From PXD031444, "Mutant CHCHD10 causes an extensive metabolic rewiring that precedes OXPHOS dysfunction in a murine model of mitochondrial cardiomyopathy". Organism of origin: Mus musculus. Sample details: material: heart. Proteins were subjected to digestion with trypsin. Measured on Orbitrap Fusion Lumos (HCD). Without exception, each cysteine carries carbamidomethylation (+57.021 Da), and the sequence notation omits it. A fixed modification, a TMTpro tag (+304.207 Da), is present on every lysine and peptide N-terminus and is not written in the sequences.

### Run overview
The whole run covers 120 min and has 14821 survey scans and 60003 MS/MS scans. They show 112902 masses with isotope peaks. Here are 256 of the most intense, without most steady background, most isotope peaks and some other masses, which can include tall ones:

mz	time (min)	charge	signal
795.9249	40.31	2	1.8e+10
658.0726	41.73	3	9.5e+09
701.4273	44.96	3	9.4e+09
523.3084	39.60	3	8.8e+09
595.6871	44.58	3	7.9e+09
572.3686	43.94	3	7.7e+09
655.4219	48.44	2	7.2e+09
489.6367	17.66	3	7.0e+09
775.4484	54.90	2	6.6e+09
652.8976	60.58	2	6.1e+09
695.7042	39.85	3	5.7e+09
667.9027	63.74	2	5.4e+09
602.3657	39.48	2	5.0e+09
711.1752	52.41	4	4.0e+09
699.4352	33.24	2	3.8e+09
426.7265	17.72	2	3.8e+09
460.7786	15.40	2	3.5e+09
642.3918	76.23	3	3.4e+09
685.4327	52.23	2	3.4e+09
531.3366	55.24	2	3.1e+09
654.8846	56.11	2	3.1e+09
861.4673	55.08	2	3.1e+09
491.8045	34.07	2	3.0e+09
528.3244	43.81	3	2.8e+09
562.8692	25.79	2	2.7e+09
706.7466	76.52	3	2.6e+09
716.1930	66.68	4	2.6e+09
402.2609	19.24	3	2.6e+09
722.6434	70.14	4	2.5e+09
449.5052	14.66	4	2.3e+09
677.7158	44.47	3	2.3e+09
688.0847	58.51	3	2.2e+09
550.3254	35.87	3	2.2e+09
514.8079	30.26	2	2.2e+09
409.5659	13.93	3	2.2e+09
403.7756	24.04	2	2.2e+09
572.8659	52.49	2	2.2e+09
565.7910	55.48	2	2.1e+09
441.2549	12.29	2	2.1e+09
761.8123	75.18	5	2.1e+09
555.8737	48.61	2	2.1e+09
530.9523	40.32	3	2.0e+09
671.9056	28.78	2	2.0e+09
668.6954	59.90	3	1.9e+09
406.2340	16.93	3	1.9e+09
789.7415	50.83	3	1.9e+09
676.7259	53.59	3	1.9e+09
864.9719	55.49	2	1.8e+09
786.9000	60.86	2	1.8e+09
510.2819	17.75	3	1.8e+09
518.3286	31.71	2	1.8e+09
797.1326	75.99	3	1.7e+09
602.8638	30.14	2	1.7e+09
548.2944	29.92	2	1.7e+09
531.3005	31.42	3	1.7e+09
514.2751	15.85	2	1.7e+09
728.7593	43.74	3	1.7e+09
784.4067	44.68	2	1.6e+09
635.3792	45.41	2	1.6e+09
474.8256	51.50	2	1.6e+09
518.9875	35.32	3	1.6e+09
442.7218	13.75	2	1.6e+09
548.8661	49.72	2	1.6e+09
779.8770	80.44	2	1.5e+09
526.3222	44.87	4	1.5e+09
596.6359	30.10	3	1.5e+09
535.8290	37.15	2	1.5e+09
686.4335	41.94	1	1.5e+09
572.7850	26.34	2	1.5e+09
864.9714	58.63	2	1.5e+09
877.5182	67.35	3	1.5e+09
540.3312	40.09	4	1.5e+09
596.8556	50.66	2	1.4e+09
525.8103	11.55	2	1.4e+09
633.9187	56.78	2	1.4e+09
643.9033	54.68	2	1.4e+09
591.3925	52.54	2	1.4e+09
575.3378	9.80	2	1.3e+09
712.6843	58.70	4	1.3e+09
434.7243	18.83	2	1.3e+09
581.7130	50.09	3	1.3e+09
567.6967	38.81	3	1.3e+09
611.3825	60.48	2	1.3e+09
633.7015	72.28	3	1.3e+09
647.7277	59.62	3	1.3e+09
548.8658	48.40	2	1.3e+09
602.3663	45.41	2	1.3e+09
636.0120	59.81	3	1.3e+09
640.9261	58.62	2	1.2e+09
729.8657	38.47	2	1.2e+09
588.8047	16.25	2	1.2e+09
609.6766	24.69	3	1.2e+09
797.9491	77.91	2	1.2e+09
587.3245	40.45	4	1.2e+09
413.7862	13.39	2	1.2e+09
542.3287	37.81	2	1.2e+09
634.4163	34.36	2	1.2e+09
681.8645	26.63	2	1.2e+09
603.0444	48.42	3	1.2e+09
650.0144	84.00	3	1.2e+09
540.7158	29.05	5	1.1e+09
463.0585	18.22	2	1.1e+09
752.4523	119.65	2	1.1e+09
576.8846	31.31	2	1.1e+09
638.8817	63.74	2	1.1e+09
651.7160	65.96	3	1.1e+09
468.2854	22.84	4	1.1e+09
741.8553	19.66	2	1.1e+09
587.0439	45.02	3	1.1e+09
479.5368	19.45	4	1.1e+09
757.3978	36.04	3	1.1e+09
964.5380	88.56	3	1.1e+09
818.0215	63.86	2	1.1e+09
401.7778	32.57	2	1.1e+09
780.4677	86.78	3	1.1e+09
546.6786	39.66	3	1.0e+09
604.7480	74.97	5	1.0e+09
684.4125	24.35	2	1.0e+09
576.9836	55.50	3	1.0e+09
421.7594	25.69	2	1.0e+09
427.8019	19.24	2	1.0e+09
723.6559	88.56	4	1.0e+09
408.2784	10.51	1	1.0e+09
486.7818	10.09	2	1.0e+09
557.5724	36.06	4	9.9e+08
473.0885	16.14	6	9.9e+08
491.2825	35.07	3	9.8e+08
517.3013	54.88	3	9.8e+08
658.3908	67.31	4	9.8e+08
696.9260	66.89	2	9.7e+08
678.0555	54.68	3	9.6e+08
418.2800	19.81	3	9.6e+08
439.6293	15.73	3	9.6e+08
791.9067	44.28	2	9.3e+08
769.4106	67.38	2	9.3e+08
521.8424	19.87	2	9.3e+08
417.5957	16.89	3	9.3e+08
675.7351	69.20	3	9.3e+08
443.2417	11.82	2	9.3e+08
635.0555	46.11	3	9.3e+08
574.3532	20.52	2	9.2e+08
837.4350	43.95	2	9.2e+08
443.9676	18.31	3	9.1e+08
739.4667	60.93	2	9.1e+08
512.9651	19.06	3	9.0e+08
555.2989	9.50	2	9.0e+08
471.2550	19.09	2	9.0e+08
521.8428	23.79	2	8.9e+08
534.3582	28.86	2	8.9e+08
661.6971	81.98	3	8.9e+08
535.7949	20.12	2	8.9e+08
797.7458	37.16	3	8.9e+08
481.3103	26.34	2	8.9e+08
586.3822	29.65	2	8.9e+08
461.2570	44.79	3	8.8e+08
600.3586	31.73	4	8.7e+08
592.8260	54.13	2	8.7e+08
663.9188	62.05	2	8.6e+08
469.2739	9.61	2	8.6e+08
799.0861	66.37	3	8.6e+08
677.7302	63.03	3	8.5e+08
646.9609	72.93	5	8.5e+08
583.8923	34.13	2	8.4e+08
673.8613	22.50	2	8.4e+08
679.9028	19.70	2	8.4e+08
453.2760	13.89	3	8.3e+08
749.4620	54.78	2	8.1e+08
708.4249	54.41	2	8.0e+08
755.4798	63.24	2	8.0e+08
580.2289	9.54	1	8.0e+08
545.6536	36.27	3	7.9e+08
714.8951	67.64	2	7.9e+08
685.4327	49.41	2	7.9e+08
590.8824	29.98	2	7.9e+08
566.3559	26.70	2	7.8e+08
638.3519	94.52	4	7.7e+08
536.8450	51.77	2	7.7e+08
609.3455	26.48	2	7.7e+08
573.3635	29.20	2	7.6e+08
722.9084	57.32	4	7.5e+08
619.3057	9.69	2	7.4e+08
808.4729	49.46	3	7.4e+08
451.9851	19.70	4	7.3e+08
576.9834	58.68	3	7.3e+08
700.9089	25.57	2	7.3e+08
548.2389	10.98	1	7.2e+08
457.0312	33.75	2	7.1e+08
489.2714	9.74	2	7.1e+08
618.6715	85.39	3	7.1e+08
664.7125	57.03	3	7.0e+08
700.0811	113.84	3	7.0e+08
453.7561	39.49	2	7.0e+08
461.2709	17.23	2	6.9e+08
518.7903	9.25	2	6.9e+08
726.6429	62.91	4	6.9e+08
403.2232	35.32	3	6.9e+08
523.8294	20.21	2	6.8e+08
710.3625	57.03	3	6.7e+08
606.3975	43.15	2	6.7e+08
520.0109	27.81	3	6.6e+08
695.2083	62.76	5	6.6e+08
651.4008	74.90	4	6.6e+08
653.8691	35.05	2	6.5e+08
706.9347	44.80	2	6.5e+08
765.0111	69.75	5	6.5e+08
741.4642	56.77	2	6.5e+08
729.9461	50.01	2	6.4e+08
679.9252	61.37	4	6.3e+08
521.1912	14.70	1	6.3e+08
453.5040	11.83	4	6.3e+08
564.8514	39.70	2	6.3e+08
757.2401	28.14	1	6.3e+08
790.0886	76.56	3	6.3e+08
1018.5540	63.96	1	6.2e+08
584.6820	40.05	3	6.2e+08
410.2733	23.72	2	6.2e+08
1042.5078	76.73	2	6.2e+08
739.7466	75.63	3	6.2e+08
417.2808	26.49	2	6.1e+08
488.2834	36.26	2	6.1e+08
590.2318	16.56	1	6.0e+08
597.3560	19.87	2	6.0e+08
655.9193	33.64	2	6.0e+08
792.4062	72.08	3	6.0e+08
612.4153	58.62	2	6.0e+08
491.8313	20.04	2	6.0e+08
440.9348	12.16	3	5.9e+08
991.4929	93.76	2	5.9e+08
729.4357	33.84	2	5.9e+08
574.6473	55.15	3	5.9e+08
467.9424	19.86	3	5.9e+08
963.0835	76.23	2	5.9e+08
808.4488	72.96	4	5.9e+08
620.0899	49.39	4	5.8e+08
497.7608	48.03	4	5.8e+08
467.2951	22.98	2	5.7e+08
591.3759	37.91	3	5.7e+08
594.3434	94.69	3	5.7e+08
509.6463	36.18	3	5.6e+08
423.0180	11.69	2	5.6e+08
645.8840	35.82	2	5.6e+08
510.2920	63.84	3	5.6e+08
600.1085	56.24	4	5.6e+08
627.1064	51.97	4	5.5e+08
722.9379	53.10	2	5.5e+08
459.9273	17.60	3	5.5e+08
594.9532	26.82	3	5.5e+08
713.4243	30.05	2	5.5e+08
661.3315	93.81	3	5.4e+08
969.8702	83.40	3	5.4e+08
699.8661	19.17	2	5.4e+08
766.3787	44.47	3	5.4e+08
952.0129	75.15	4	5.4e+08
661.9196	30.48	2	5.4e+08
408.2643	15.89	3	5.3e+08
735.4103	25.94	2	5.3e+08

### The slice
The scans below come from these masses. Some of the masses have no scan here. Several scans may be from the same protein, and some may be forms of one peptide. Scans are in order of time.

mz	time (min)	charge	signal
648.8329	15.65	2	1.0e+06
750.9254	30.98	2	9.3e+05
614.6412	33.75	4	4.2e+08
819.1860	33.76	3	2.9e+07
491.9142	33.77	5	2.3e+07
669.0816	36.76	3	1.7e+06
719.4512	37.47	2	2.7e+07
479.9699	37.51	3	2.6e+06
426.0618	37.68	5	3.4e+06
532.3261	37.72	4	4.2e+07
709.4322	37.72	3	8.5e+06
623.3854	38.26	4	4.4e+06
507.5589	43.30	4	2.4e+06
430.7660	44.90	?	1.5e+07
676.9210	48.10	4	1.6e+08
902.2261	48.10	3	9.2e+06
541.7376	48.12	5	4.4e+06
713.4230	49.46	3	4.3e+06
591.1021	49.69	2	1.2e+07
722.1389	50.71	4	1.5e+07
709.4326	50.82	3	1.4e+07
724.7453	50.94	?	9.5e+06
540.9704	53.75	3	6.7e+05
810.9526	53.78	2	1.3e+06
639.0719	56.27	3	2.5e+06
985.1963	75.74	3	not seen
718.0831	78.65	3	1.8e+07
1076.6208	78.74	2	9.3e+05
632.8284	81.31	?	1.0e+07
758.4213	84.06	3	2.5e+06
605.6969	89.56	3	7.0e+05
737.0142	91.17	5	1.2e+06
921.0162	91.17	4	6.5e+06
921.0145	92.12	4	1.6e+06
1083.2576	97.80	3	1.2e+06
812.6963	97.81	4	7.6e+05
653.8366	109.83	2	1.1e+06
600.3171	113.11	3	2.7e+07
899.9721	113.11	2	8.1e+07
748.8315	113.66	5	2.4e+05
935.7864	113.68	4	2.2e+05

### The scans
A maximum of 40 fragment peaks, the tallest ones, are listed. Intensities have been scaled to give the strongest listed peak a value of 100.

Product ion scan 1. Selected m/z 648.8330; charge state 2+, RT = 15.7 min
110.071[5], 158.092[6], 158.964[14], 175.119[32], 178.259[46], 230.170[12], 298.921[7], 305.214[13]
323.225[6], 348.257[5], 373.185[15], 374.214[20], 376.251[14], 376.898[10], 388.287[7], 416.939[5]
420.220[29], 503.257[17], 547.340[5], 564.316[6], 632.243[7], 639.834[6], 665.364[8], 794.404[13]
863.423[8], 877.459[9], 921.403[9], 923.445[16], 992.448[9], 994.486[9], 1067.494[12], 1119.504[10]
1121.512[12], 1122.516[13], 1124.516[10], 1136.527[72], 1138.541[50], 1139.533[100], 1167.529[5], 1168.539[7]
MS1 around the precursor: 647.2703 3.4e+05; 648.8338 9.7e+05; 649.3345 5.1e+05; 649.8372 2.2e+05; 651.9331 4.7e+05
Peptide: AGMTEEAQR (confidence 99%)
From: Nuclear pore complex protein Nup107 (Nup107, Q8BH74)
Peak assignments: 175.119 y1 | 374.214 y3 | 503.257 y4 | 923.445 b6 | 376.251 b1 | 794.404 b5 | 305.214 intact tag | 994.486 b7 | 921.403 y8 | 665.364 b4 | 158.092 y1-NH3 | 564.316 b3 | 348.257 a1

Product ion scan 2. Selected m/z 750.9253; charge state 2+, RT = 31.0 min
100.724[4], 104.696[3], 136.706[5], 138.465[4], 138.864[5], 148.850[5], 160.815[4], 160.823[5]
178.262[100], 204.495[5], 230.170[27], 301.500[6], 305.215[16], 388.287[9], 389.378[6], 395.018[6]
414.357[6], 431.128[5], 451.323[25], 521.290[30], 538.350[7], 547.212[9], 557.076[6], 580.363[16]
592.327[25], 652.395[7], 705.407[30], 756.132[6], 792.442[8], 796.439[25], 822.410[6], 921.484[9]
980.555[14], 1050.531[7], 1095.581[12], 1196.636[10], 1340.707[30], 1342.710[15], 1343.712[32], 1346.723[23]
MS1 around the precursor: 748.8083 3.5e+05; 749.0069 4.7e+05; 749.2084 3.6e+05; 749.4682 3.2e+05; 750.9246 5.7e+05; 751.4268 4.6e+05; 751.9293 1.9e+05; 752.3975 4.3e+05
Peptide: TDAISEEK (confidence 99%)
From: Small COPII coat GTPase SAR1A (Sar1a, P36536)
Peak assignments: 521.290 b2 | 705.407 b4 | 592.327 b3 | 796.439 y4 | 451.323 y1 | 305.215 intact tag | 580.363 y2 | 980.555 y6 | 1095.581 y7 | 921.484 b6 | 792.442 b5 | 1050.531 b7

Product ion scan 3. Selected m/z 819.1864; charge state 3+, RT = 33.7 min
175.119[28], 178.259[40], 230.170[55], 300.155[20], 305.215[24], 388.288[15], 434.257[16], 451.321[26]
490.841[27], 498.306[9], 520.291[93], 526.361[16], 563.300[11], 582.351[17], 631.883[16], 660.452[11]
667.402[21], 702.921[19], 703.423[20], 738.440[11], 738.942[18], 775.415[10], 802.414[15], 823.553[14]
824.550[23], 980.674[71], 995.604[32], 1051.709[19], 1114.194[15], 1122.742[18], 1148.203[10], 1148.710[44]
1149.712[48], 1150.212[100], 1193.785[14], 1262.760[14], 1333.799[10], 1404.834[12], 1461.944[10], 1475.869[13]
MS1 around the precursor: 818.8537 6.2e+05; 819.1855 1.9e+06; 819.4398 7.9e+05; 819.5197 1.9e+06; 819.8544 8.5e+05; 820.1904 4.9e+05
Peptide: EEKPAVAAAPKK (confidence 99%)
From: Alpha-crystallin B chain (Cryab, P23927)
Peak assignments: 980.674 y3 | 995.604 b3 | 490.841 y3^2 | 451.321 y1 | 305.215 intact tag | 667.402 b7^2 | 703.423 b8^2 isotope | 1051.709 y4 | 702.921 b8^2 | 1122.742 y5 | 738.942 b9^2 isotope | 582.351 b5^2 | 526.361 y4^2 | 631.883 b6^2 | 434.257 b1 | 1193.785 y6 | 1262.760 b6 | 1475.869 b9 | 1404.834 b8 | 738.440 b9^2 | 563.300 b2 | 1333.799 b7 | 498.306 b3^2

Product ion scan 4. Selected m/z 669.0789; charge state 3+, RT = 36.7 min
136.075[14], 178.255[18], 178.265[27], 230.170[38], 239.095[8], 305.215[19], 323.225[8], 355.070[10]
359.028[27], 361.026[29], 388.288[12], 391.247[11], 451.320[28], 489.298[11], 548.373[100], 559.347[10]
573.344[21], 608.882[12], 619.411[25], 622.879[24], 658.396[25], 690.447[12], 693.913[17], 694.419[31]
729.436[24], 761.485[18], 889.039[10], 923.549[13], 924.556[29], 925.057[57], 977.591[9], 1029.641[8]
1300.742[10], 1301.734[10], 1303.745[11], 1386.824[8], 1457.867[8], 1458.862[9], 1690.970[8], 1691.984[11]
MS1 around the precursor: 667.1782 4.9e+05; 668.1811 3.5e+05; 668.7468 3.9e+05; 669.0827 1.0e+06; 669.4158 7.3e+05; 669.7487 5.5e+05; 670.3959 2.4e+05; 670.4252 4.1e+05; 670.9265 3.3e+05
Peptide: E(-18.01)EKPAVAAAPK (confidence 45%) / EE(-18.01)KPAVAAAPK (confidence 45%)
From: Alpha-crystallin B chain (Cryab, P23927)
Peak assignments (best match): 548.373 y2 | 451.320 y1 | 619.411 y3 | 658.396 b7^2 | 622.879 b6^2 | 729.436 b9^2 | 573.344 b5^2 | 305.215 intact tag | 761.485 y5 | 693.913 b8^2 | 690.447 y4 | 489.298 b3^2 | 977.591 b3 | 1458.862 b9 isotope | 1386.824 b8 | 1457.867 b9

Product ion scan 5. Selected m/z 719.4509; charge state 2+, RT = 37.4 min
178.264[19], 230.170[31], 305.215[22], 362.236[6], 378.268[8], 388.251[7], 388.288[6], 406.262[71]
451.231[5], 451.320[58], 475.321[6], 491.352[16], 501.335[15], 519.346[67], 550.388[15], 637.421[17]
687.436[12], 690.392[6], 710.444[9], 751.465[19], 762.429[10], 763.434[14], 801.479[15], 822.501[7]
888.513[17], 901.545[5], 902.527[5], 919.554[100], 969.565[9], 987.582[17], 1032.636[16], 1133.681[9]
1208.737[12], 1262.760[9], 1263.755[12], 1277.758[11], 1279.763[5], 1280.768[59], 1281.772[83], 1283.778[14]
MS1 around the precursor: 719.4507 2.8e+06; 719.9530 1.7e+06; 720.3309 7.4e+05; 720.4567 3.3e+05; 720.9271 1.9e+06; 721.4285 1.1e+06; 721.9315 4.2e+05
Peptide: TLPANSVK (confidence 99%)
From: Ankyrin repeat domain-containing protein 1 (Ankrd1, Q9CR42)
Peak assignments: 919.554 y6 | 406.262 b1 | 519.346 b2 | 451.320 y1 | 305.215 intact tag | 751.465 y4 | 637.421 y3 | 888.513 b6 | 987.582 b7 | 1032.636 y7 | 491.352 a2 | 501.335 b2-H2O | 550.388 y2 | 801.479 b5 | 687.436 b4 | 969.565 b7-H2O | 710.444 parent-H2O^2 | 378.268 a1 | 822.501 y5 | 902.527 y6-NH3 | 901.545 y6-H2O

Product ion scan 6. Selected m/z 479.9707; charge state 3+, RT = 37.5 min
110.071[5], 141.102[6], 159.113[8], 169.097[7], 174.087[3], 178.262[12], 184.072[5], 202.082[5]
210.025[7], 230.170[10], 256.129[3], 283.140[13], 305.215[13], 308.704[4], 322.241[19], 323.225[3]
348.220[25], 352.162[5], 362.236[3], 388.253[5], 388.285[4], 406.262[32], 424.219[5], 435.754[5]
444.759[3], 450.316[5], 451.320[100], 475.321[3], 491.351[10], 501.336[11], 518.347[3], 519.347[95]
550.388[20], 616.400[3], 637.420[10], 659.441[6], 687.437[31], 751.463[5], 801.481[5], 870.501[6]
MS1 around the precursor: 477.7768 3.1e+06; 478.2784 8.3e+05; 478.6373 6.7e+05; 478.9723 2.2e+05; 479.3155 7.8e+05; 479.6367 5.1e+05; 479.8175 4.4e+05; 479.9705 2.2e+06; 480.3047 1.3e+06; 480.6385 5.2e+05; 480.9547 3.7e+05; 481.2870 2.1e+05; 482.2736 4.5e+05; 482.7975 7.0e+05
Same neutral mass as scan 5, in a different charge state and at about the same time. The peaks in common include scan 5's b1, b2, b4, b5, y1, y2, y3 and y4.
Peptide: TLPANSVK (confidence 99%)
From: Ankyrin repeat domain-containing protein 1 (Ankrd1, Q9CR42)
Peak assignments: 451.320 y1 | 519.347 b2 | 406.262 b1 | 687.437 b4 | 550.388 y2 | 283.140 internal PAN | 305.215 intact tag | 501.336 b2-H2O | 491.351 a2 | 637.420 y3 | 169.097 internal PA | 659.441 a4 | 141.102 internal PA-CO | 870.501 b6-H2O | 202.082 internal NS | 184.072 internal NS-H2O | 751.463 y4 | 801.481 b5 | 174.087 internal NS-CO | 616.400 b3

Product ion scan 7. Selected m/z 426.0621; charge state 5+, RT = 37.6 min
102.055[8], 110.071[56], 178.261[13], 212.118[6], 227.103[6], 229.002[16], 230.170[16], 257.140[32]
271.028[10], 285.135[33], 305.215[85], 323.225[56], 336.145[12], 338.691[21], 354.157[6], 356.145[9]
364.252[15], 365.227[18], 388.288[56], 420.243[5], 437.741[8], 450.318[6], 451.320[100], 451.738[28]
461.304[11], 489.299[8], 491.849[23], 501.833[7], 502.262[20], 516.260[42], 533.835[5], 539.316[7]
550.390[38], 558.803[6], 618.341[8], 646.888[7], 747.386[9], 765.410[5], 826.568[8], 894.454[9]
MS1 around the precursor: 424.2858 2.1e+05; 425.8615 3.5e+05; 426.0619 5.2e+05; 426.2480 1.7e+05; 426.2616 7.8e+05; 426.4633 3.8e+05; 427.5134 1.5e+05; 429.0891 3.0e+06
Peptide: HFSPEELKVK (confidence 99%)
From: Alpha-crystallin B chain (Cryab, P23927)
Peak assignments: 451.320 y1 | 305.215 intact tag | 110.071 imm(H) | 516.260 b6^2 | 550.390 y2 | 451.738 b5^2 | 491.849 y3^2 | 338.691 b3^2 | 356.145 internal PEE | 102.055 imm(E)

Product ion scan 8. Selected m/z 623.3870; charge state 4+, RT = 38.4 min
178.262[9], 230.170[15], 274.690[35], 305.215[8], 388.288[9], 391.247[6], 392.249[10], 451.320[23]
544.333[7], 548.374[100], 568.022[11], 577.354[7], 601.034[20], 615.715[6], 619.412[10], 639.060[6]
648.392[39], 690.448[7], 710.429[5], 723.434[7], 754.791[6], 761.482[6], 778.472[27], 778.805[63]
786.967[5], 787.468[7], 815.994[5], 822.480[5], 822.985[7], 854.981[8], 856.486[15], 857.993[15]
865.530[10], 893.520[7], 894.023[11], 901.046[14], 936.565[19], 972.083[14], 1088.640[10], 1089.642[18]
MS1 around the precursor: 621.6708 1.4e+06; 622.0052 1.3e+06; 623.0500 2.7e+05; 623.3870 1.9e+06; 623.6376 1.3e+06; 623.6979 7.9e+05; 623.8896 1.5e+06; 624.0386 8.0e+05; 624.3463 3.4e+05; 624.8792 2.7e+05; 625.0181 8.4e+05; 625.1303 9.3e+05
Peptide: PITREEKPAVAAAPK (confidence 90%)
From: Alpha-crystallin B chain (Cryab, P23927)
Peak assignments: 548.374 y2 | 648.392 b13^3 | 274.690 y2^2 | 451.320 y1 | 601.034 b11^3 | 936.565 b12^2 | 972.083 b13^2 | 901.046 b11^2 | 865.530 b10^2 | 619.412 y3 | 305.215 intact tag | 723.434 b7-NH3^2 | 690.448 y4 | 577.354 b10^3 | 544.333 b9^3 | 761.482 y5 | 815.994 b9^2

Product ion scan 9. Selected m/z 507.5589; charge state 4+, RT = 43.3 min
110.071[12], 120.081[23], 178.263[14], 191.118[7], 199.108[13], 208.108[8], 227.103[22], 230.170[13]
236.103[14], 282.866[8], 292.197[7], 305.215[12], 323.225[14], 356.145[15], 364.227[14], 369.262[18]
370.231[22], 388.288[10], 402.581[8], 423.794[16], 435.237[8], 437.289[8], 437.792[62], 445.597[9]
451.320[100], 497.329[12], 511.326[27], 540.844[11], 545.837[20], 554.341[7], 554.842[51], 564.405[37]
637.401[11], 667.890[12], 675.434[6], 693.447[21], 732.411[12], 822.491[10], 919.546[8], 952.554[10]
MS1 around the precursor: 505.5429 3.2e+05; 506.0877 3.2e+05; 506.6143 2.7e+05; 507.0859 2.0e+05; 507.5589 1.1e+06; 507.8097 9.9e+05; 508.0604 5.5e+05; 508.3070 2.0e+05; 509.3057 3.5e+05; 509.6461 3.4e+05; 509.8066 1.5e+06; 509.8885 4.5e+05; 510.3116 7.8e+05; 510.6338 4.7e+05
Peptide: KHFSPEELK (confidence 99%)
From: Alpha-crystallin B chain (Cryab, P23927)
Peak assignments: 451.320 y1 | 437.792 b2^2 | 554.842 b4^2 | 564.405 y2 | 511.326 b3^2 | 120.081 imm(F) | 227.103 internal PE | 370.231 b4^3 | 693.447 y3 | 545.837 b4-H2O^2 | 369.262 b1^2 | 356.145 internal PEE | 199.108 internal PE-CO | 110.071 imm(H) | 305.215 intact tag | 732.411 b7^2 | 667.890 b6^2 | 822.491 y4 | 445.597 b6^3 | 402.581 b5^3 | 919.546 y5 | 292.197 b2^3 | 675.434 y3-H2O

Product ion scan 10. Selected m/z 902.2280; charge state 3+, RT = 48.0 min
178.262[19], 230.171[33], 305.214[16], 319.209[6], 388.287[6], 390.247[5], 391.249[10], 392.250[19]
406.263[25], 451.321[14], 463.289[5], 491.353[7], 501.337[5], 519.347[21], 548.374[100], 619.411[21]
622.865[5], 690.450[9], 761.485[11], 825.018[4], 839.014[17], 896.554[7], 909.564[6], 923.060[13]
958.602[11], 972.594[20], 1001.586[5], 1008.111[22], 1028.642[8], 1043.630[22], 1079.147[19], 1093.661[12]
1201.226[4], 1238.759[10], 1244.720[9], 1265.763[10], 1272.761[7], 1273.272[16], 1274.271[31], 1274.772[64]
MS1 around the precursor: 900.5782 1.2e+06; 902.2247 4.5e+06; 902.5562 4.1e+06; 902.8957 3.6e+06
Compared with scan 8, the neutral mass is about 214.14 Da heavier. The peaks in common include that scan's y1, y2, y3, y4 and y5. Shifted by that mass, divided by the ion's charge: scan 8's b9^2 to 923.060 (b11^2 here), b10^2 to 972.594 (b12^2 here), b11^2 to 1008.111 (b13^2 here), b12^2 to 1043.630 (b14^2 here), b13^2 to 1079.147 (b15^2 here).
Peptide: TIPITREEKPAVAAAPK (confidence 99%)
From: Alpha-crystallin B chain (Cryab, P23927)
Peak assignments: 548.374 y2 | 406.263 b1 | 1043.630 b14^2 | 1008.111 b13^2 | 519.347 b2 | 619.411 y3 | 972.594 b12^2 | 1079.147 b15^2 | 839.014 b9^2 | 305.214 intact tag | 451.321 y1 | 923.060 b11^2 | 1093.661 y15^2 | 761.485 y5 | 1244.720 b8 | 690.450 y4 | 1028.642 y8 | 896.554 parent-NH3^3 | 491.353 a2 | 501.337 b2-H2O | 622.865 b8^2

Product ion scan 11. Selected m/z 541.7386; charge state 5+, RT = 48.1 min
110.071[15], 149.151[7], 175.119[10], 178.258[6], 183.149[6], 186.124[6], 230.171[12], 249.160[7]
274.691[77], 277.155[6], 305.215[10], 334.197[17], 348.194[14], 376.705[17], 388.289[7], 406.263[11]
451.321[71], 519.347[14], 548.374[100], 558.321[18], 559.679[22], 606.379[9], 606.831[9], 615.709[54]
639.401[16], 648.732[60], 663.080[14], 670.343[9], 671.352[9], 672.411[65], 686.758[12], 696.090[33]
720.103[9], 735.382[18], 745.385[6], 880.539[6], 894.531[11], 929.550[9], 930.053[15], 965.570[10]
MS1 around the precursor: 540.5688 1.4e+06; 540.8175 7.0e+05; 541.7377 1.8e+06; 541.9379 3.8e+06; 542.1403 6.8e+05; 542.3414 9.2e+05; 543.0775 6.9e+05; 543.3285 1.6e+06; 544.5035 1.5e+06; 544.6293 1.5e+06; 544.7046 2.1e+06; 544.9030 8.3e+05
Same neutral mass as scan 10, at another charge and at about the same time. Recurring here: scan 10's b1, b2, y1 and y2.
Peptide: TIPITREEKPAVAAAPK (confidence 99%)
From: Alpha-crystallin B chain (Cryab, P23927)
Peak assignments: 548.374 y2 | 274.691 y2^2 | 451.321 y1 | 672.411 b13^3 | 648.732 b12^3 | 615.709 b11^3 | 696.090 b14^3 | 559.679 b9^3 | 930.053 y12-NH3^2 isotope | 519.347 b2 | 406.263 b1 | 305.215 intact tag | 929.550 y12-NH3^2

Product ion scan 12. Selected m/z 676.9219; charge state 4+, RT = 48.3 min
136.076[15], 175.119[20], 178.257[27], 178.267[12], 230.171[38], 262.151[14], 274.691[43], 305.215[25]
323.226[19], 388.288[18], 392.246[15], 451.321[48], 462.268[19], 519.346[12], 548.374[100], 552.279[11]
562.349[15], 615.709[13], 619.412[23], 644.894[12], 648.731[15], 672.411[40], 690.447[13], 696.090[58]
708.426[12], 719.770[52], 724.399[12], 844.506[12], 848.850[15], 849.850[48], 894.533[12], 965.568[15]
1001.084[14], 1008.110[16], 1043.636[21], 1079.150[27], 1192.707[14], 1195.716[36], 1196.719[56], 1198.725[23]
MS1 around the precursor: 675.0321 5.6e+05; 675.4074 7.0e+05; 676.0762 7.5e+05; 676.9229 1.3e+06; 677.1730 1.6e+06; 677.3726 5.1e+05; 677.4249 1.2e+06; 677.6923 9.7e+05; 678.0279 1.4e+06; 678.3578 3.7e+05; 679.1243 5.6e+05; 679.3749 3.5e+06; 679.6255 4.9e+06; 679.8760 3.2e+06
The same neutral mass as scan 11, at another charge and at about the same time. Recurring here: that scan's b2, b11^3, b12^3, b13^3, b14^3, y1, y2 and y2^2.
Peptide: TIPITREEKPAVAAAPK (confidence 90%)
From: Alpha-crystallin B chain (Cryab, P23927)
Peak assignments: 548.374 y2 | 696.090 b14^3 | 719.770 b15^3 | 451.321 y1 | 274.691 y2^2 | 672.411 b13^3 | 1079.150 b15^2 | 305.215 intact tag | 619.412 y3 | 1043.636 b14^2 | 1008.110 b13^2 | 648.731 b12^3 | 615.709 b11^3 | 690.447 y4 | 519.346 b2

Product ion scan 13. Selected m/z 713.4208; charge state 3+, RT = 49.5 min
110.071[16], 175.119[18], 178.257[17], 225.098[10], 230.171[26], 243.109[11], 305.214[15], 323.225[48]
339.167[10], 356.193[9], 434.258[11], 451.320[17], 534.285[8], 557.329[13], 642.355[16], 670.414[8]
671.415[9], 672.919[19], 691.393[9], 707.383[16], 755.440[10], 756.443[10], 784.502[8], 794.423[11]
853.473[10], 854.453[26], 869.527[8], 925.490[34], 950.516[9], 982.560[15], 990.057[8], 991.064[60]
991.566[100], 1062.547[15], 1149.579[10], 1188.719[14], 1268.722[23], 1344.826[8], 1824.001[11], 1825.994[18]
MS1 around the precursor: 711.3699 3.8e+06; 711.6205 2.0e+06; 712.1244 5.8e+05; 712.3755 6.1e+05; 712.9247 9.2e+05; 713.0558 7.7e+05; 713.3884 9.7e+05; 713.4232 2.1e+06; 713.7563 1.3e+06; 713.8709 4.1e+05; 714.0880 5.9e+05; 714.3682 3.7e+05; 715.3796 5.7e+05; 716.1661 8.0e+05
Peptide: SLSSDGVLTVNGPRK (confidence 60%)
From: Alpha-crystallin B chain (Cryab, P23927), if the peptide is right
Peak assignments: 672.919 y10^2 | 451.320 y1 | 305.214 intact tag | 794.423 b5 | 950.516 b7 | 1344.826 y10

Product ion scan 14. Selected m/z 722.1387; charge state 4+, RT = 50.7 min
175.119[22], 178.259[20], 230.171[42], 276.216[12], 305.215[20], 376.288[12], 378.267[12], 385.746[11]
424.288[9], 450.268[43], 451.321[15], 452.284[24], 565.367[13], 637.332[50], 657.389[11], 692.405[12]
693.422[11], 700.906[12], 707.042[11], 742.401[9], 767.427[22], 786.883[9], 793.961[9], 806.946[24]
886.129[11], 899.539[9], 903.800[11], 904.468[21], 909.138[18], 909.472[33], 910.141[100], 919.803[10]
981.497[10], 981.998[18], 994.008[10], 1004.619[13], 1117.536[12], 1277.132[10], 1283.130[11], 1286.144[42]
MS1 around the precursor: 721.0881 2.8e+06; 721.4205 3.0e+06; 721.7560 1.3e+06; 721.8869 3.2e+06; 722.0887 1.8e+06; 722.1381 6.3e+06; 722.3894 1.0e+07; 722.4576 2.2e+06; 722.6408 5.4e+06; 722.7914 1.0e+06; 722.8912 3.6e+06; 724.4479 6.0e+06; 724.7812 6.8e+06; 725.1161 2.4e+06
Peptide: FLSDKNSPDVCDEYKR (confidence 99%)
From: Ankyrin repeat domain-containing protein 1 (Ankrd1, Q9CR42)
Peak assignments: 637.332 y7^2 | 450.268 y4^2 | 806.946 b9^2 | 452.284 b1 | 175.119 y1 | 767.427 b4 | 305.215 intact tag | 565.367 b2 | 700.906 b7^2 | 385.746 y3^2 | 657.389 b6^2 | 707.042 y12^3 | 994.008 b12^2 | 786.883 y10^2 | 424.288 a1

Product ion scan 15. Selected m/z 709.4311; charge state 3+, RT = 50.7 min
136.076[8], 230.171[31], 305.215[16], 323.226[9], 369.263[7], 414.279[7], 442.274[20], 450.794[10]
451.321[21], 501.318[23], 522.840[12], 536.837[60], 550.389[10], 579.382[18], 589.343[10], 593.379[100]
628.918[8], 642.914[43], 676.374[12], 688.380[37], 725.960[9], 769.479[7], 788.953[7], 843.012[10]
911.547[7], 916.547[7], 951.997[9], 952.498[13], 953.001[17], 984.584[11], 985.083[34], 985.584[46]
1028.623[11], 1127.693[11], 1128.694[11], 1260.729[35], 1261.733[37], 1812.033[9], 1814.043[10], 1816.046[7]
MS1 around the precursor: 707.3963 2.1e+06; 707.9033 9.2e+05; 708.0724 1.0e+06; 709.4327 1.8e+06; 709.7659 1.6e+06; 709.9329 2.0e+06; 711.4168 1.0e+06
Peptide: HFSPEELKVK (confidence 90%)
From: Alpha-crystallin B chain (Cryab, P23927)
Peak assignments: 451.321 y1 | 442.274 b1 | 305.215 intact tag | 676.374 b3 | 589.343 b2 | 550.389 y2 | 843.012 y9^2 | 725.960 y7^2 | 788.953 b8^2 | 414.279 a1 | 769.479 y8^2

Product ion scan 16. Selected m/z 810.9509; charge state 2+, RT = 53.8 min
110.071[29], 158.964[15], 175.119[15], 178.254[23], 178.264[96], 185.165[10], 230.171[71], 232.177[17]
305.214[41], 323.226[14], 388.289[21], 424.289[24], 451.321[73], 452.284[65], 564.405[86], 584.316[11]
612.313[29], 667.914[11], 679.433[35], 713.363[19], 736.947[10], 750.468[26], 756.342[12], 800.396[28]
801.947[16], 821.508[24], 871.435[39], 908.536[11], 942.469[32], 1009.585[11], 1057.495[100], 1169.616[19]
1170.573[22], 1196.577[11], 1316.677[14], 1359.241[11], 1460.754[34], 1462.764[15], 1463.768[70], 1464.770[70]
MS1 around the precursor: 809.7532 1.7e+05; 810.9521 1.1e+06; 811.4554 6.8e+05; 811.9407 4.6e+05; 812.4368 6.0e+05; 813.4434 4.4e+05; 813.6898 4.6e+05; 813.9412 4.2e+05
Peptide: FCTSAADLK (confidence 99%)
From: Nucleoporin Nup37 (Nup37, Q9CWU9)
Peak assignments: 1057.495 b7 | 564.405 y2 | 451.321 y1 | 452.284 b1 | 305.214 intact tag | 871.435 b5 | 679.433 y3 | 942.469 b6 | 612.313 b2 | 800.396 b4 | 750.468 y4 | 424.289 a1 | 821.508 y5 | 1170.573 b8 | 713.363 b3 | 1169.616 y8 | 801.947 parent-H2O^2 | 908.536 y6 | 1009.585 y7 | 584.316 a2

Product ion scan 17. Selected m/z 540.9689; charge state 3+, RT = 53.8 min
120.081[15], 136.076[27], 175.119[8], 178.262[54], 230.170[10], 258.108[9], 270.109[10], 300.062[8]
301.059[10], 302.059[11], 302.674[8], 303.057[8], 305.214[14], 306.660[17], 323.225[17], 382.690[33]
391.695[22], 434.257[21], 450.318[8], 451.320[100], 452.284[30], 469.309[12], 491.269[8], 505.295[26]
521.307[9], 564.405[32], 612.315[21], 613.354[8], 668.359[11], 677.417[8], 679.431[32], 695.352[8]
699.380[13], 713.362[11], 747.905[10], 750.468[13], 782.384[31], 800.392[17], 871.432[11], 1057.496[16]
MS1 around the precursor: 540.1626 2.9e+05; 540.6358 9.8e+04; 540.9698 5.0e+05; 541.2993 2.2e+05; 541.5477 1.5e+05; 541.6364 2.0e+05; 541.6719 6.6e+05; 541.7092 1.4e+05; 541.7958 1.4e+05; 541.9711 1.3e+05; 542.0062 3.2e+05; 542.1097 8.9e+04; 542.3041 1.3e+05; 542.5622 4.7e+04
Same neutral mass as scan 16, in a different charge state and at about the same time. The peaks in common include scan 16's b3, b4, b5, b7, y1, y2, y3 and y4.
Peptide: FCTSAADLK (confidence 99%)
From: Nucleoporin Nup37 (Nup37, Q9CWU9)
Peak assignments: 451.320 y1 | 679.431 y3 | 564.405 y2 | 782.384 b4-H2O | 452.284 b1 | 505.295 y7^2 | 612.315 b2 | 800.392 b4 | 1057.496 b7 | 120.081 imm(F) | 305.214 intact tag | 750.468 y4 | 713.362 b3 | 871.432 b5 | 258.108 internal AAD | 695.352 b3-H2O

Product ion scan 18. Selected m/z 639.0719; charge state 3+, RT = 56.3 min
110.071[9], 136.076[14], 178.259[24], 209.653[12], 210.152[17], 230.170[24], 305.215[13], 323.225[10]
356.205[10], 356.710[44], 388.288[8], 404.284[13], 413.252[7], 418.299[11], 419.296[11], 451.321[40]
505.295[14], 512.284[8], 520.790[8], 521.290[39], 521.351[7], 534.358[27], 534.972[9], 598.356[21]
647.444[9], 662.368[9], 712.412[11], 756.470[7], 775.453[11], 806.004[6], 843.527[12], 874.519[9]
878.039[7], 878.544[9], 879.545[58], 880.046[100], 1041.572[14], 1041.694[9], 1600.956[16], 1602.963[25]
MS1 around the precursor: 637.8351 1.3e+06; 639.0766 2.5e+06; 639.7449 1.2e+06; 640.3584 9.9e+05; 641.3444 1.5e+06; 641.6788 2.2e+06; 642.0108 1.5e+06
Peptide: VEELVTGKK (confidence 90%)
From: Ankyrin repeat domain-containing protein 1 (Ankrd1, Q9CR42)
Peak assignments: 451.321 y1 | 305.215 intact tag | 404.284 b1 | 775.453 b4 | 1041.694 y4 | 874.519 b5 | 662.368 b3 | 521.351 y4^2 | 756.470 y8^2

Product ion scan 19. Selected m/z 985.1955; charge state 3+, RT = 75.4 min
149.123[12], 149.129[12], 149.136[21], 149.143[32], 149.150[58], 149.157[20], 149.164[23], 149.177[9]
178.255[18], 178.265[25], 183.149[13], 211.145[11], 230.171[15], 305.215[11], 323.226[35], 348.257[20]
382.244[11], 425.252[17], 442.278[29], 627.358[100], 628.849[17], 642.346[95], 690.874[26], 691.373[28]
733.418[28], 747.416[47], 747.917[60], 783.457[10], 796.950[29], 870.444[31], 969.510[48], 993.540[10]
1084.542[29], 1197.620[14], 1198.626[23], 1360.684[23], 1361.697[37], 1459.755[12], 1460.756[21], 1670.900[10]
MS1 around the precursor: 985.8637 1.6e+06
Peptide: MKM(+15.99)HFCIPVSQQRPDALGGR as its M+1 isotope (confidence 35%) / M(+15.99)KMHFCIPVSQQRPDALGGR as its M+1 isotope (confidence 20%)
From: Sorting nexin-31 (Snx31, Q6P8Y7), if the peptide is right
Peak assignments (best match): 642.346 y12^2 | 747.917 y14^2 isotope | 747.416 y14^2 | 691.373 y13^2 isotope | 690.874 y13^2 | 1460.756 b6 isotope | 1459.755 b6 | 305.215 intact tag

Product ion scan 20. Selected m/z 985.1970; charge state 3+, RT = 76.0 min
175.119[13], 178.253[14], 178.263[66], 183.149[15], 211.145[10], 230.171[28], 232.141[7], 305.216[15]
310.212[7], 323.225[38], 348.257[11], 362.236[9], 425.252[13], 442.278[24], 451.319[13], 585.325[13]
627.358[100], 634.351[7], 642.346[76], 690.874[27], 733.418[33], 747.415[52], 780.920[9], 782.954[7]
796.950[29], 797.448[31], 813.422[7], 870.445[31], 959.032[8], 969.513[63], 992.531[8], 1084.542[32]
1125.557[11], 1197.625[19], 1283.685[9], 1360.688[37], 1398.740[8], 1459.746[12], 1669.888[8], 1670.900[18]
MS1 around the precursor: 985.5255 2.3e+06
Peptide: MKM(+15.99)HFCIPVSQQRPDALGGR as its M+1 isotope (confidence 35%) / M(+15.99)KMHFCIPVSQQRPDALGGR as its M+1 isotope (confidence 20%)
From: Sorting nexin-31 (Snx31, Q6P8Y7), if the peptide is right
Peak assignments (best match): 642.346 y12^2 | 969.513 y9 | 747.415 y14^2 | 690.874 y13^2 | 1670.900 b8 isotope | 305.216 intact tag | 175.119 y1 | 1459.746 b6 | 1283.685 y12 | 1669.888 b8 | 992.531 b11^2 | 310.212 internal IPV | 232.141 y2

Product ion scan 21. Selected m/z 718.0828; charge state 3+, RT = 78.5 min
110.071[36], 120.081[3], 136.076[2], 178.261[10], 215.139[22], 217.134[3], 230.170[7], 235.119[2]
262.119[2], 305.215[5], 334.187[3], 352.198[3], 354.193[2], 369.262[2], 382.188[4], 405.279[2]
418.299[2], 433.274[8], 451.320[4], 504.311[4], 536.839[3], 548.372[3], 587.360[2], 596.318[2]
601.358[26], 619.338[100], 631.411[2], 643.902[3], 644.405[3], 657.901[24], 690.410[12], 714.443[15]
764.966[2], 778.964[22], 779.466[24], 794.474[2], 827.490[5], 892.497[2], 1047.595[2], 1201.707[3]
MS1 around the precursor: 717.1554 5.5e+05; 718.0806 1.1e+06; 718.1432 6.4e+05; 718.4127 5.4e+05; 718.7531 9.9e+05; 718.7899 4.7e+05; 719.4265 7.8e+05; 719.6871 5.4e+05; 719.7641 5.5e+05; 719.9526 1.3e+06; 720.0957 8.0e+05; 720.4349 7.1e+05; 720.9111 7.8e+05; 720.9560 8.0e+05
Peptide: KTYAEILEPFHPV (confidence 99%)
From: NADH dehydrogenase [ubiquinone] 1 subunit C2 (Ndufc2, Q9CQ54)
Peak assignments: 110.071 imm(H) | 601.358 b5^2 | 657.901 b6^2 | 779.466 b8^2 isotope | 215.139 y2 | 778.964 b8^2 | 714.443 b7^2 | 305.215 intact tag | 827.490 b9^2 | 382.188 internal PFH | 536.839 b4^2 | 120.081 imm(F) | 334.187 y3-H2O | 352.198 y3 | 1201.707 b5 | 596.318 y5 | 235.119 internal HP | 136.076 imm(Y) | 369.262 b1^2

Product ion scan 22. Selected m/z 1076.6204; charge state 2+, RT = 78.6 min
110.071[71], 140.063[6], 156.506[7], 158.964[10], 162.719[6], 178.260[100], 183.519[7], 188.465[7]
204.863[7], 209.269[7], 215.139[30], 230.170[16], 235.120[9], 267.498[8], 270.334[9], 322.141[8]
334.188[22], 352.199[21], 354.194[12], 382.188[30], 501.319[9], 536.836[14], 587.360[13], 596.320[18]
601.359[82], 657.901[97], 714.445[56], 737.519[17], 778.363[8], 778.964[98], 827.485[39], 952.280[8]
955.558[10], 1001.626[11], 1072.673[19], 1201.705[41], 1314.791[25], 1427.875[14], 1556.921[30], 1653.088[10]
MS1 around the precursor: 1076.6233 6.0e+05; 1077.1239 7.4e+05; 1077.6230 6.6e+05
The same neutral mass as scan 21, at another charge and at about the same time. Shared peaks include that scan's b5, b6^2, b7^2, b8^2, b9^2, y2, y3 and y5.
Peptide: KTYAEILEPFHPV (confidence 99%)
From: NADH dehydrogenase [ubiquinone] 1 subunit C2 (Ndufc2, Q9CQ54)
Peak assignments: 778.964 b8^2 | 657.901 b6^2 | 110.071 imm(H) | 714.445 b7^2 | 1201.705 b5 | 827.485 b9^2 | 215.139 y2 | 382.188 internal PFH | 1556.921 b8 | 1314.791 b6 | 334.188 y3-H2O | 352.199 y3 | 1072.673 b4 | 596.320 y5 | 737.519 b1 | 1427.875 b7 | 1001.626 b3 | 235.120 internal HP

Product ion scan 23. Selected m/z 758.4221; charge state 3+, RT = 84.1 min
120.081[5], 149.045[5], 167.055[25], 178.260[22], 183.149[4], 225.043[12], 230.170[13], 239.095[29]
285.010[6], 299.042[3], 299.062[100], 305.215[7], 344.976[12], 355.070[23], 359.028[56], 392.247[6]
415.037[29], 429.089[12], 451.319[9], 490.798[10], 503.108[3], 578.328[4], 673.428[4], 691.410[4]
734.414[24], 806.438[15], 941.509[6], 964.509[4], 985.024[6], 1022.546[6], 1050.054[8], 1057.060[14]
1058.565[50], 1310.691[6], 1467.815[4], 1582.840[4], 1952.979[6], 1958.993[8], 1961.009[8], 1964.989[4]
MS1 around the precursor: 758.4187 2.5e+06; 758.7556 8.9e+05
Peptide: SWIDTGLSEMRLEK (confidence 99%)
From: Alpha-crystallin B chain (Cryab, P23927)
Peak assignments: 734.414 y10^2 | 806.438 b4 | 490.798 y5^2 | 451.319 y1 | 305.215 intact tag | 392.247 b1 | 941.509 y13^2 | 964.509 b6 | 1467.815 y10 | 578.328 b2 | 1582.840 y11 | 691.410 b3

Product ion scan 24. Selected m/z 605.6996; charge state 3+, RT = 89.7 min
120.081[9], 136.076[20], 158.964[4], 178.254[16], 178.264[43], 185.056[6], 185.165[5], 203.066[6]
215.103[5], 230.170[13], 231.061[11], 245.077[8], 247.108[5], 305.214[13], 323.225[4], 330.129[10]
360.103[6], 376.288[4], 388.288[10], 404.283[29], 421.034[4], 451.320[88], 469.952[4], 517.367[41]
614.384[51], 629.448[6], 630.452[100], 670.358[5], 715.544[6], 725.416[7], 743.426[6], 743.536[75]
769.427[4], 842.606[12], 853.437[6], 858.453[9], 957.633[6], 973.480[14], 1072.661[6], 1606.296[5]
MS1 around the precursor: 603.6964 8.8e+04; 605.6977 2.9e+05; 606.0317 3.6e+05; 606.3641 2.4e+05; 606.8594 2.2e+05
Peptide: VLLLVDDEYK (confidence 99%)
From: ER membrane protein complex subunit 1 (Emc1, Q8C7X2)
Peak assignments: 630.452 b3 | 451.320 y1 | 743.536 b4 | 614.384 y2 | 517.367 b2 | 404.283 b1 | 136.076 imm(Y) | 973.480 y5 | 305.214 intact tag | 842.606 b5 | 231.061 internal DD | 330.129 internal VDD | 858.453 y4 | 245.077 internal DE | 725.416 y3-H2O | 957.633 b6 | 1072.661 b7 | 743.426 y3 | 715.544 a4 | 360.103 internal DDE | 203.066 internal DD-CO | 215.103 internal VD | 376.288 a1

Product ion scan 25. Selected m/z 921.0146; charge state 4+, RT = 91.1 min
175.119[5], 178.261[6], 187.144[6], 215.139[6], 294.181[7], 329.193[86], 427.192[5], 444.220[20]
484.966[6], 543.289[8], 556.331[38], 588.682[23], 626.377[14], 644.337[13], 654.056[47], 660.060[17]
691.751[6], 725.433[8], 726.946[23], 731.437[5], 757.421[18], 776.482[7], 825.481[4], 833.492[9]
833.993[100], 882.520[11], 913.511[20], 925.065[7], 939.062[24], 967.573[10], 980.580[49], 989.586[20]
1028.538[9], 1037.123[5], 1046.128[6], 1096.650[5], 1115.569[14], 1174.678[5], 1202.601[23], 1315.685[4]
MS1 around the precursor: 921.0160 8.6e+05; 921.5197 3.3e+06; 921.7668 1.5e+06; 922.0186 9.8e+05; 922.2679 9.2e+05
Peptide: KYRIPADVDPLTITSSLSSDGVLTVN(+0.98)GPR (confidence 99%)
From: Alpha-crystallin B chain (Cryab, P23927)
Peak assignments: 833.993 b9^2 | 329.193 y3 | 980.580 b12-H2O^2 | 556.331 b9^3 | 939.062 b11^2 | 588.682 b10^3 | 1202.601 y12 | 726.946 b7^2 | 444.220 y4 | 989.586 b12^2 | 913.511 y9 | 757.421 y7 | 660.060 b12^3 | 626.377 b11^3 | 1115.569 y11 | 644.337 y6 | 882.520 b10^2 | 1028.538 y10 | 543.289 y5 | 776.482 b8^2 | 1046.128 b13^2 | 215.139 internal LT | 484.966 b7^3 | 187.144 internal LT-CO | 1037.123 b13-H2O^2 | 175.119 y1 | 731.437 b14^3 | 1096.650 b14^2 | 1174.678 b16-H2O^2 | 427.192 y4-NH3 | 1315.685 y13 | 825.481 b9-NH3^2

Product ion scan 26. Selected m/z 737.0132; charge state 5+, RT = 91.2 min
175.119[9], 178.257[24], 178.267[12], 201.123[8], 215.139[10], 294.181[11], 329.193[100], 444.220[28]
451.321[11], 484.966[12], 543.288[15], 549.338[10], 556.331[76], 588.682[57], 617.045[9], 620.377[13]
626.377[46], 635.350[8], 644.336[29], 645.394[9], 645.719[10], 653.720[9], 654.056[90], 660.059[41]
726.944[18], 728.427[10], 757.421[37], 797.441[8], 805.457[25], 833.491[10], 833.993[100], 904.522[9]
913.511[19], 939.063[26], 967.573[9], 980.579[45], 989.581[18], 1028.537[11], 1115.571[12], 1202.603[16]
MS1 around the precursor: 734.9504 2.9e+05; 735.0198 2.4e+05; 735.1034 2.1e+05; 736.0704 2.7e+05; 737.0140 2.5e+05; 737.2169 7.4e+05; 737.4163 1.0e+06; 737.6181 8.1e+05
Same neutral mass as scan 25, in a different charge state and at about the same time. Shared peaks include that scan's y4, y5, y6, y7, y9, y10, y11 and y12.
Peptide: KYRIPADVDPLTITSSLSSDGVLTVN(+0.98)GPR (confidence 99%)
From: Alpha-crystallin B chain (Cryab, P23927)
Peak assignments: 833.993 b9^2 | 329.193 y3 | 556.331 b9^3 | 588.682 b10^3 | 626.377 b11^3 | 980.579 b12-H2O^2 | 660.059 b12^3 | 757.421 y7 | 644.336 y6 | 444.220 y4 | 939.063 b11^2 | 913.511 y9 | 989.581 b12^2 | 726.944 b7^2 | 1202.603 y12 | 543.288 y5 | 484.966 b7^3 | 1115.571 y11 | 1028.537 y10 | 215.139 internal LT | 175.119 y1 | 201.123 internal SL

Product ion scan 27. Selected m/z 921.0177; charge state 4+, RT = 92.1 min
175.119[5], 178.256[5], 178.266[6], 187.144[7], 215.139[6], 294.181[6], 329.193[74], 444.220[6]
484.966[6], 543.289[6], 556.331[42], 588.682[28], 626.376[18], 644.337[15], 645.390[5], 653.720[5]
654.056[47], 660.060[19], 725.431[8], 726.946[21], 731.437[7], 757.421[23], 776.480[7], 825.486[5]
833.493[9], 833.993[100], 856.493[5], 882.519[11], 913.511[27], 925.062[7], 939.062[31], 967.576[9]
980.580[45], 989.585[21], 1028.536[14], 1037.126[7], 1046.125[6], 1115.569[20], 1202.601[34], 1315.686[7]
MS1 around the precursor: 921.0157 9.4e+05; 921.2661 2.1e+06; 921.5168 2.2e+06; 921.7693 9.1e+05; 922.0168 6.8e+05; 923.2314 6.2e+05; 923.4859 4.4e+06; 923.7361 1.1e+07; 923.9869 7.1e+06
The same neutral mass as scan 26, at another charge. Shared peaks include that scan's y4, y5, y6, y7, y9, y10, y11 and y12.
Peptide: KYRIPADVDPLTITSSLSSDGVLTVN(+0.98)GPR (confidence 99%)
From: Alpha-crystallin B chain (Cryab, P23927)
Peak assignments: 833.993 b9^2 | 329.193 y3 | 980.580 b12-H2O^2 | 556.331 b9^3 | 1202.601 y12 | 939.062 b11^2 | 588.682 b10^3 | 913.511 y9 | 757.421 y7 | 726.946 b7^2 | 989.585 b12^2 | 1115.569 y11 | 660.060 b12^3 | 626.376 b11^3 | 644.337 y6 | 1028.536 y10 | 882.519 b10^2 | 1037.126 b13-H2O^2 | 187.144 internal LT-CO | 731.437 b14^3 | 1315.686 y13 | 776.480 b8^2 | 543.289 y5 | 444.220 y4 | 484.966 b7^3 | 215.139 internal LT | 1046.125 b13^2 | 825.486 b9-NH3^2 | 175.119 y1 | 856.493 y8

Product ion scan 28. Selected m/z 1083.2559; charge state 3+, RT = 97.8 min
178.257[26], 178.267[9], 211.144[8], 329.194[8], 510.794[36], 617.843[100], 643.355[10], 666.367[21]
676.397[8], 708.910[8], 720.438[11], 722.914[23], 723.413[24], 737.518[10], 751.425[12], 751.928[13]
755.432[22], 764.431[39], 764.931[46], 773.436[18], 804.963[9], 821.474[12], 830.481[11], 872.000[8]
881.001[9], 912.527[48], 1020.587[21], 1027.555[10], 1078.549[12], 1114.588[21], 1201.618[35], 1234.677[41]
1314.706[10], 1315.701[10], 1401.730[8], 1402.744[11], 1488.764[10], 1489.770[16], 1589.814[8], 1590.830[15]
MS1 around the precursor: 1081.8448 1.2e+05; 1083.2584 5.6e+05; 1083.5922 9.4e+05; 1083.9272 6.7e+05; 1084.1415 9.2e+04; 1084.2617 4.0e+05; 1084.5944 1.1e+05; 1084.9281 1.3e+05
Peptide: YRIPADVDPLTITSSLSSDGVLTVNGPR (confidence 99%)
From: Alpha-crystallin B chain (Cryab, P23927)
Peak assignments: 617.843 b8^2 | 912.527 y9 | 764.931 b11-H2O^2 isotope | 1234.677 b8 | 764.431 b11-H2O^2 | 510.794 b6^2 | 1201.618 y12 | 723.413 b10^2 isotope | 722.914 b10^2 | 1114.588 y11 | 666.367 b9^2 | 1020.587 b6 | 773.436 b11^2 | 1489.770 y15 isotope | 1590.830 y16 isotope | 1402.744 y14 isotope | 720.438 b3-NH3 | 643.355 y6 | 1315.701 y13 isotope | 1027.555 y10 | 1314.706 y13 | 1488.764 y15 | 1589.814 y16 | 329.194 y3 | 1401.730 y14 | 211.144 internal IP

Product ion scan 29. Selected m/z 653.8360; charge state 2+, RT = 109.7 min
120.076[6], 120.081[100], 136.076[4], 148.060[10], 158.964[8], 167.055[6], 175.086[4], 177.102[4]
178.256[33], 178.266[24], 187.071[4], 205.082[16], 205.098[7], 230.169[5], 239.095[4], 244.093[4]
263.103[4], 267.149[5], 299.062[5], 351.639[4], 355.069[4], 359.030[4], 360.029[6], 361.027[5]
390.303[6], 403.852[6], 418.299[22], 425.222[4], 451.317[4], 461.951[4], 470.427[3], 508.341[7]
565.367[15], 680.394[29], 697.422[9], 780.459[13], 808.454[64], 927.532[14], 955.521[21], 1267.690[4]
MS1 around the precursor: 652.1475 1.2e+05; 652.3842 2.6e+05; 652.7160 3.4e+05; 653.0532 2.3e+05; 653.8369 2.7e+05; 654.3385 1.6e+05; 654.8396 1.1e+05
Peptide: LFDQFFGE (confidence 99%)
From: Alpha-crystallin B chain (Cryab, P23927) (or a close relative)
Peak assignments: 120.081 imm(F) | 808.454 b4 | 680.394 b3 | 418.299 b1 | 955.521 b5 | 205.082 y2 | 565.367 b2 | 927.532 a5 | 780.459 a4 | 148.060 y1 | 205.098 internal FG | 390.303 a1 | 244.093 internal DQ | 177.102 internal FG-CO | 263.103 internal FD | 187.071 y2-H2O

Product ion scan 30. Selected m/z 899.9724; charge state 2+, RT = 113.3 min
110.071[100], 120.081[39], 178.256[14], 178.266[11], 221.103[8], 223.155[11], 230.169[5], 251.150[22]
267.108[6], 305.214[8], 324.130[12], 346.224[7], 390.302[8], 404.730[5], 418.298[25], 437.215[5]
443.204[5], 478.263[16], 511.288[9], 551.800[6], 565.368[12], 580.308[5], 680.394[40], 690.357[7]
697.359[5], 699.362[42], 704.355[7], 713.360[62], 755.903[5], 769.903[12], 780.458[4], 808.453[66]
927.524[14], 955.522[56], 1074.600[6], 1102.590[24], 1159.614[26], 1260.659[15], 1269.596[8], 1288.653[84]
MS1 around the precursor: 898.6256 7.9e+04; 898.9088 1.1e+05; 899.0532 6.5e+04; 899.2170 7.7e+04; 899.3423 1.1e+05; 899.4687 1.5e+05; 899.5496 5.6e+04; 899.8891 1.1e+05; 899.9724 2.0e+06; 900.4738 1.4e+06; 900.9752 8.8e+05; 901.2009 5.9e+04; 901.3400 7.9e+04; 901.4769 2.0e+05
Compared with scan 29, this peptide measures about 492.27 Da heavier. The peaks in common include that scan's b1, b2, b3, b4 and b5. Moved by the same mass: scan 29's y2 to 697.359 (y6 here).
Peptide: LFDQFFGEHLLE (confidence 99%)
From: Alpha-crystallin B chain (Cryab, P23927)
Peak assignments: 110.071 imm(H) | 1288.653 b8 | 808.453 b4 | 713.360 b9^2 | 955.522 b5 | 680.394 b3 | 120.081 imm(F) | 1159.614 b7 | 418.298 b1 | 1102.590 b6 | 251.150 internal HL | 1260.659 a8 | 927.524 a5 | 565.368 b2 | 769.903 b10^2 | 324.130 internal GEH | 223.155 internal HL-CO | 511.288 y4 | 305.214 intact tag | 390.302 a1 | 704.355 b9-H2O^2 | 267.108 internal EH | 1074.600 a6 | 697.359 y6 | 437.215 internal GEHL | 780.458 a4

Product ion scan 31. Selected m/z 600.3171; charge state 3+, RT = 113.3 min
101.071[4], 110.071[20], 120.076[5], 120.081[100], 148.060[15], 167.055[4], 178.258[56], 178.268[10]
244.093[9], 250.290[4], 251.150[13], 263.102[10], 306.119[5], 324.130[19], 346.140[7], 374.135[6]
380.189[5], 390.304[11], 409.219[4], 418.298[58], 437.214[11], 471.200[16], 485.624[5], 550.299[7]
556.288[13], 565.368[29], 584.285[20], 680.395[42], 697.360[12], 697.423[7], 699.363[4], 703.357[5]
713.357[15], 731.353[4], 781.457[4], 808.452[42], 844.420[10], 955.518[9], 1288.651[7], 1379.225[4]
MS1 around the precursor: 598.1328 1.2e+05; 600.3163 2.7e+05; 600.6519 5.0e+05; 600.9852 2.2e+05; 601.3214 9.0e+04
The same neutral mass as scan 30, in a different charge state and at about the same time. The peaks in common include scan 30's b1, b2, b3, b4, b5, b8 and b9^2.
Peptide: LFDQFFGEHLLE (confidence 99%)
From: Alpha-crystallin B chain (Cryab, P23927)
Peak assignments: 120.081 imm(F) | 418.298 b1 | 680.395 b3 | 808.452 b4 | 565.368 b2 | 110.071 imm(H) | 324.130 internal GEH | 471.200 internal FGEH | 713.357 b9^2 | 148.060 y1 | 251.150 internal HL | 390.304 a1 | 437.214 internal GEHL | 263.102 internal FD | 844.420 y7 | 955.518 b5 | 244.093 internal DQ | 1288.651 b8 | 306.119 internal GEH-H2O | 380.189 internal EHL | 101.071 imm(Q)

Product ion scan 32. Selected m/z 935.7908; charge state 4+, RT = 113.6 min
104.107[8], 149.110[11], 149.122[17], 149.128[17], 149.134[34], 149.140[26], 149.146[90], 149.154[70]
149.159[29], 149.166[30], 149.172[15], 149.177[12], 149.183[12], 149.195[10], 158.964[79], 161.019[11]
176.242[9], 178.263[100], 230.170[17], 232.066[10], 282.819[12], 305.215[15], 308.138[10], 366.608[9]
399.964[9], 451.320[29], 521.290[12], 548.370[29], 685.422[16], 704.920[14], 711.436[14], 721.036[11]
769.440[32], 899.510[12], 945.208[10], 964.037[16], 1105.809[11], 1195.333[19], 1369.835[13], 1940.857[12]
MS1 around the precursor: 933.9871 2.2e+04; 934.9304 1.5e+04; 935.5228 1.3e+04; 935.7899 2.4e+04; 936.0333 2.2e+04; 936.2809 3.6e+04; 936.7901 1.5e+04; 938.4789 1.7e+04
Peptide: TDVNKIEEFLEETLTPEKYPK (confidence 90%)
From: Chloride intracellular channel protein 5 (Clic5, Q8BXK9)
Peak assignments: 769.440 b8^2 | 451.320 y1 | 548.370 y2 | 685.422 y6^2 | 964.037 b11^2 | 305.215 intact tag | 704.920 b7^2 | 711.436 y3 | 1369.835 y6 | 899.510 b10^2 | 521.290 b2

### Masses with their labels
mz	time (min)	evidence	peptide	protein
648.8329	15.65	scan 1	AGMTEEAQR	Nup107
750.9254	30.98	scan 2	TDAISEEK	Sar1a
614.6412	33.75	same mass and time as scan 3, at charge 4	EEKPAVAAAPKK	Cryab
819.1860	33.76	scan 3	EEKPAVAAAPKK	Cryab
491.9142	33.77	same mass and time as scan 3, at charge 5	EEKPAVAAAPKK	Cryab
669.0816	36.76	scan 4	E(-18.01)EKPAVAAAPK (site uncertain)	Cryab
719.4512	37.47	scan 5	TLPANSVK	Ankrd1
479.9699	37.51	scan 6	TLPANSVK	Ankrd1
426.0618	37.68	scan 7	HFSPEELKVK	Cryab
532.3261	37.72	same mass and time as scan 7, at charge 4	HFSPEELKVK	Cryab
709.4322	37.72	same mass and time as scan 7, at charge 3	HFSPEELKVK	Cryab
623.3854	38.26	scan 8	PITREEKPAVAAAPK	Cryab
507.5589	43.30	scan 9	KHFSPEELK	Cryab
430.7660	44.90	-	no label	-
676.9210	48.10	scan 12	TIPITREEKPAVAAAPK	Cryab
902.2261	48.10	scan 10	TIPITREEKPAVAAAPK	Cryab
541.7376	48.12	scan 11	TIPITREEKPAVAAAPK	Cryab
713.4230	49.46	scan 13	SLSSDGVLTVNGPRK (uncertain)	Cryab, if the peptide is right
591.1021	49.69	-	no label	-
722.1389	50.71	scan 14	FLSDKNSPDVCDEYKR	Ankrd1
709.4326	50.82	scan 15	HFSPEELKVK	Cryab
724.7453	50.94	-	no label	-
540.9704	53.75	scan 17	FCTSAADLK	Nup37
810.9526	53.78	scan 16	FCTSAADLK	Nup37
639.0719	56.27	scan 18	VEELVTGKK	Ankrd1
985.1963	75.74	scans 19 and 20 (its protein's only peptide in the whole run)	MKM(+15.99)HFCIPVSQQRPDALGGR as its M+1 isotope (only a guess)	Snx31, if the peptide is right (rests on one peptide)
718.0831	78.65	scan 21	KTYAEILEPFHPV	Ndufc2
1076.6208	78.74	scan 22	KTYAEILEPFHPV	Ndufc2
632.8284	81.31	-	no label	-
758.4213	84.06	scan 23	SWIDTGLSEMRLEK	Cryab
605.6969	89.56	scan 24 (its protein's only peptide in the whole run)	VLLLVDDEYK	Emc1 (rests on one peptide)
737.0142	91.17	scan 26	KYRIPADVDPLTITSSLSSDGVLTVN(+0.98)GPR	Cryab
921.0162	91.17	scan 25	KYRIPADVDPLTITSSLSSDGVLTVN(+0.98)GPR	Cryab
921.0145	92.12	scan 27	KYRIPADVDPLTITSSLSSDGVLTVN(+0.98)GPR	Cryab
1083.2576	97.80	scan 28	YRIPADVDPLTITSSLSSDGVLTVNGPR	Cryab
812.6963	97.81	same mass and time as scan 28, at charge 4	YRIPADVDPLTITSSLSSDGVLTVNGPR	Cryab
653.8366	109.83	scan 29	LFDQFFGE	Cryab (or a close relative)
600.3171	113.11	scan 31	LFDQFFGEHLLE	Cryab
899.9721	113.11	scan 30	LFDQFFGEHLLE	Cryab
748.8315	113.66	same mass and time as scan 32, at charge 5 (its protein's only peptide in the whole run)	TDVNKIEEFLEETLTPEKYPK	Clic5 (rests on one peptide)
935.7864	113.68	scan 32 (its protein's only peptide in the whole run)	TDVNKIEEFLEETLTPEKYPK	Clic5 (rests on one peptide)

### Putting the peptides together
- Scans 3, 4, 7, 8, 9, 10, 11, 12, 15, 23, 25, 26, 27, 28, 29, 30 and 31: 11 peptides of Alpha-crystallin B chain (Cryab, P23927). These scans cover residues 23-34, 59-72, 82-92, 121-149 and 158-175 of its 175 residues. 1 of the peptides could also come from a close relative. Scan 13 may belong here too.
- Scans 5, 6, 14 and 18: 3 peptides of Ankyrin repeat domain-containing protein 1 (Ankrd1, Q9CR42). These scans cover residues 6-14, 47-54 and 139-154 of its 319 residues.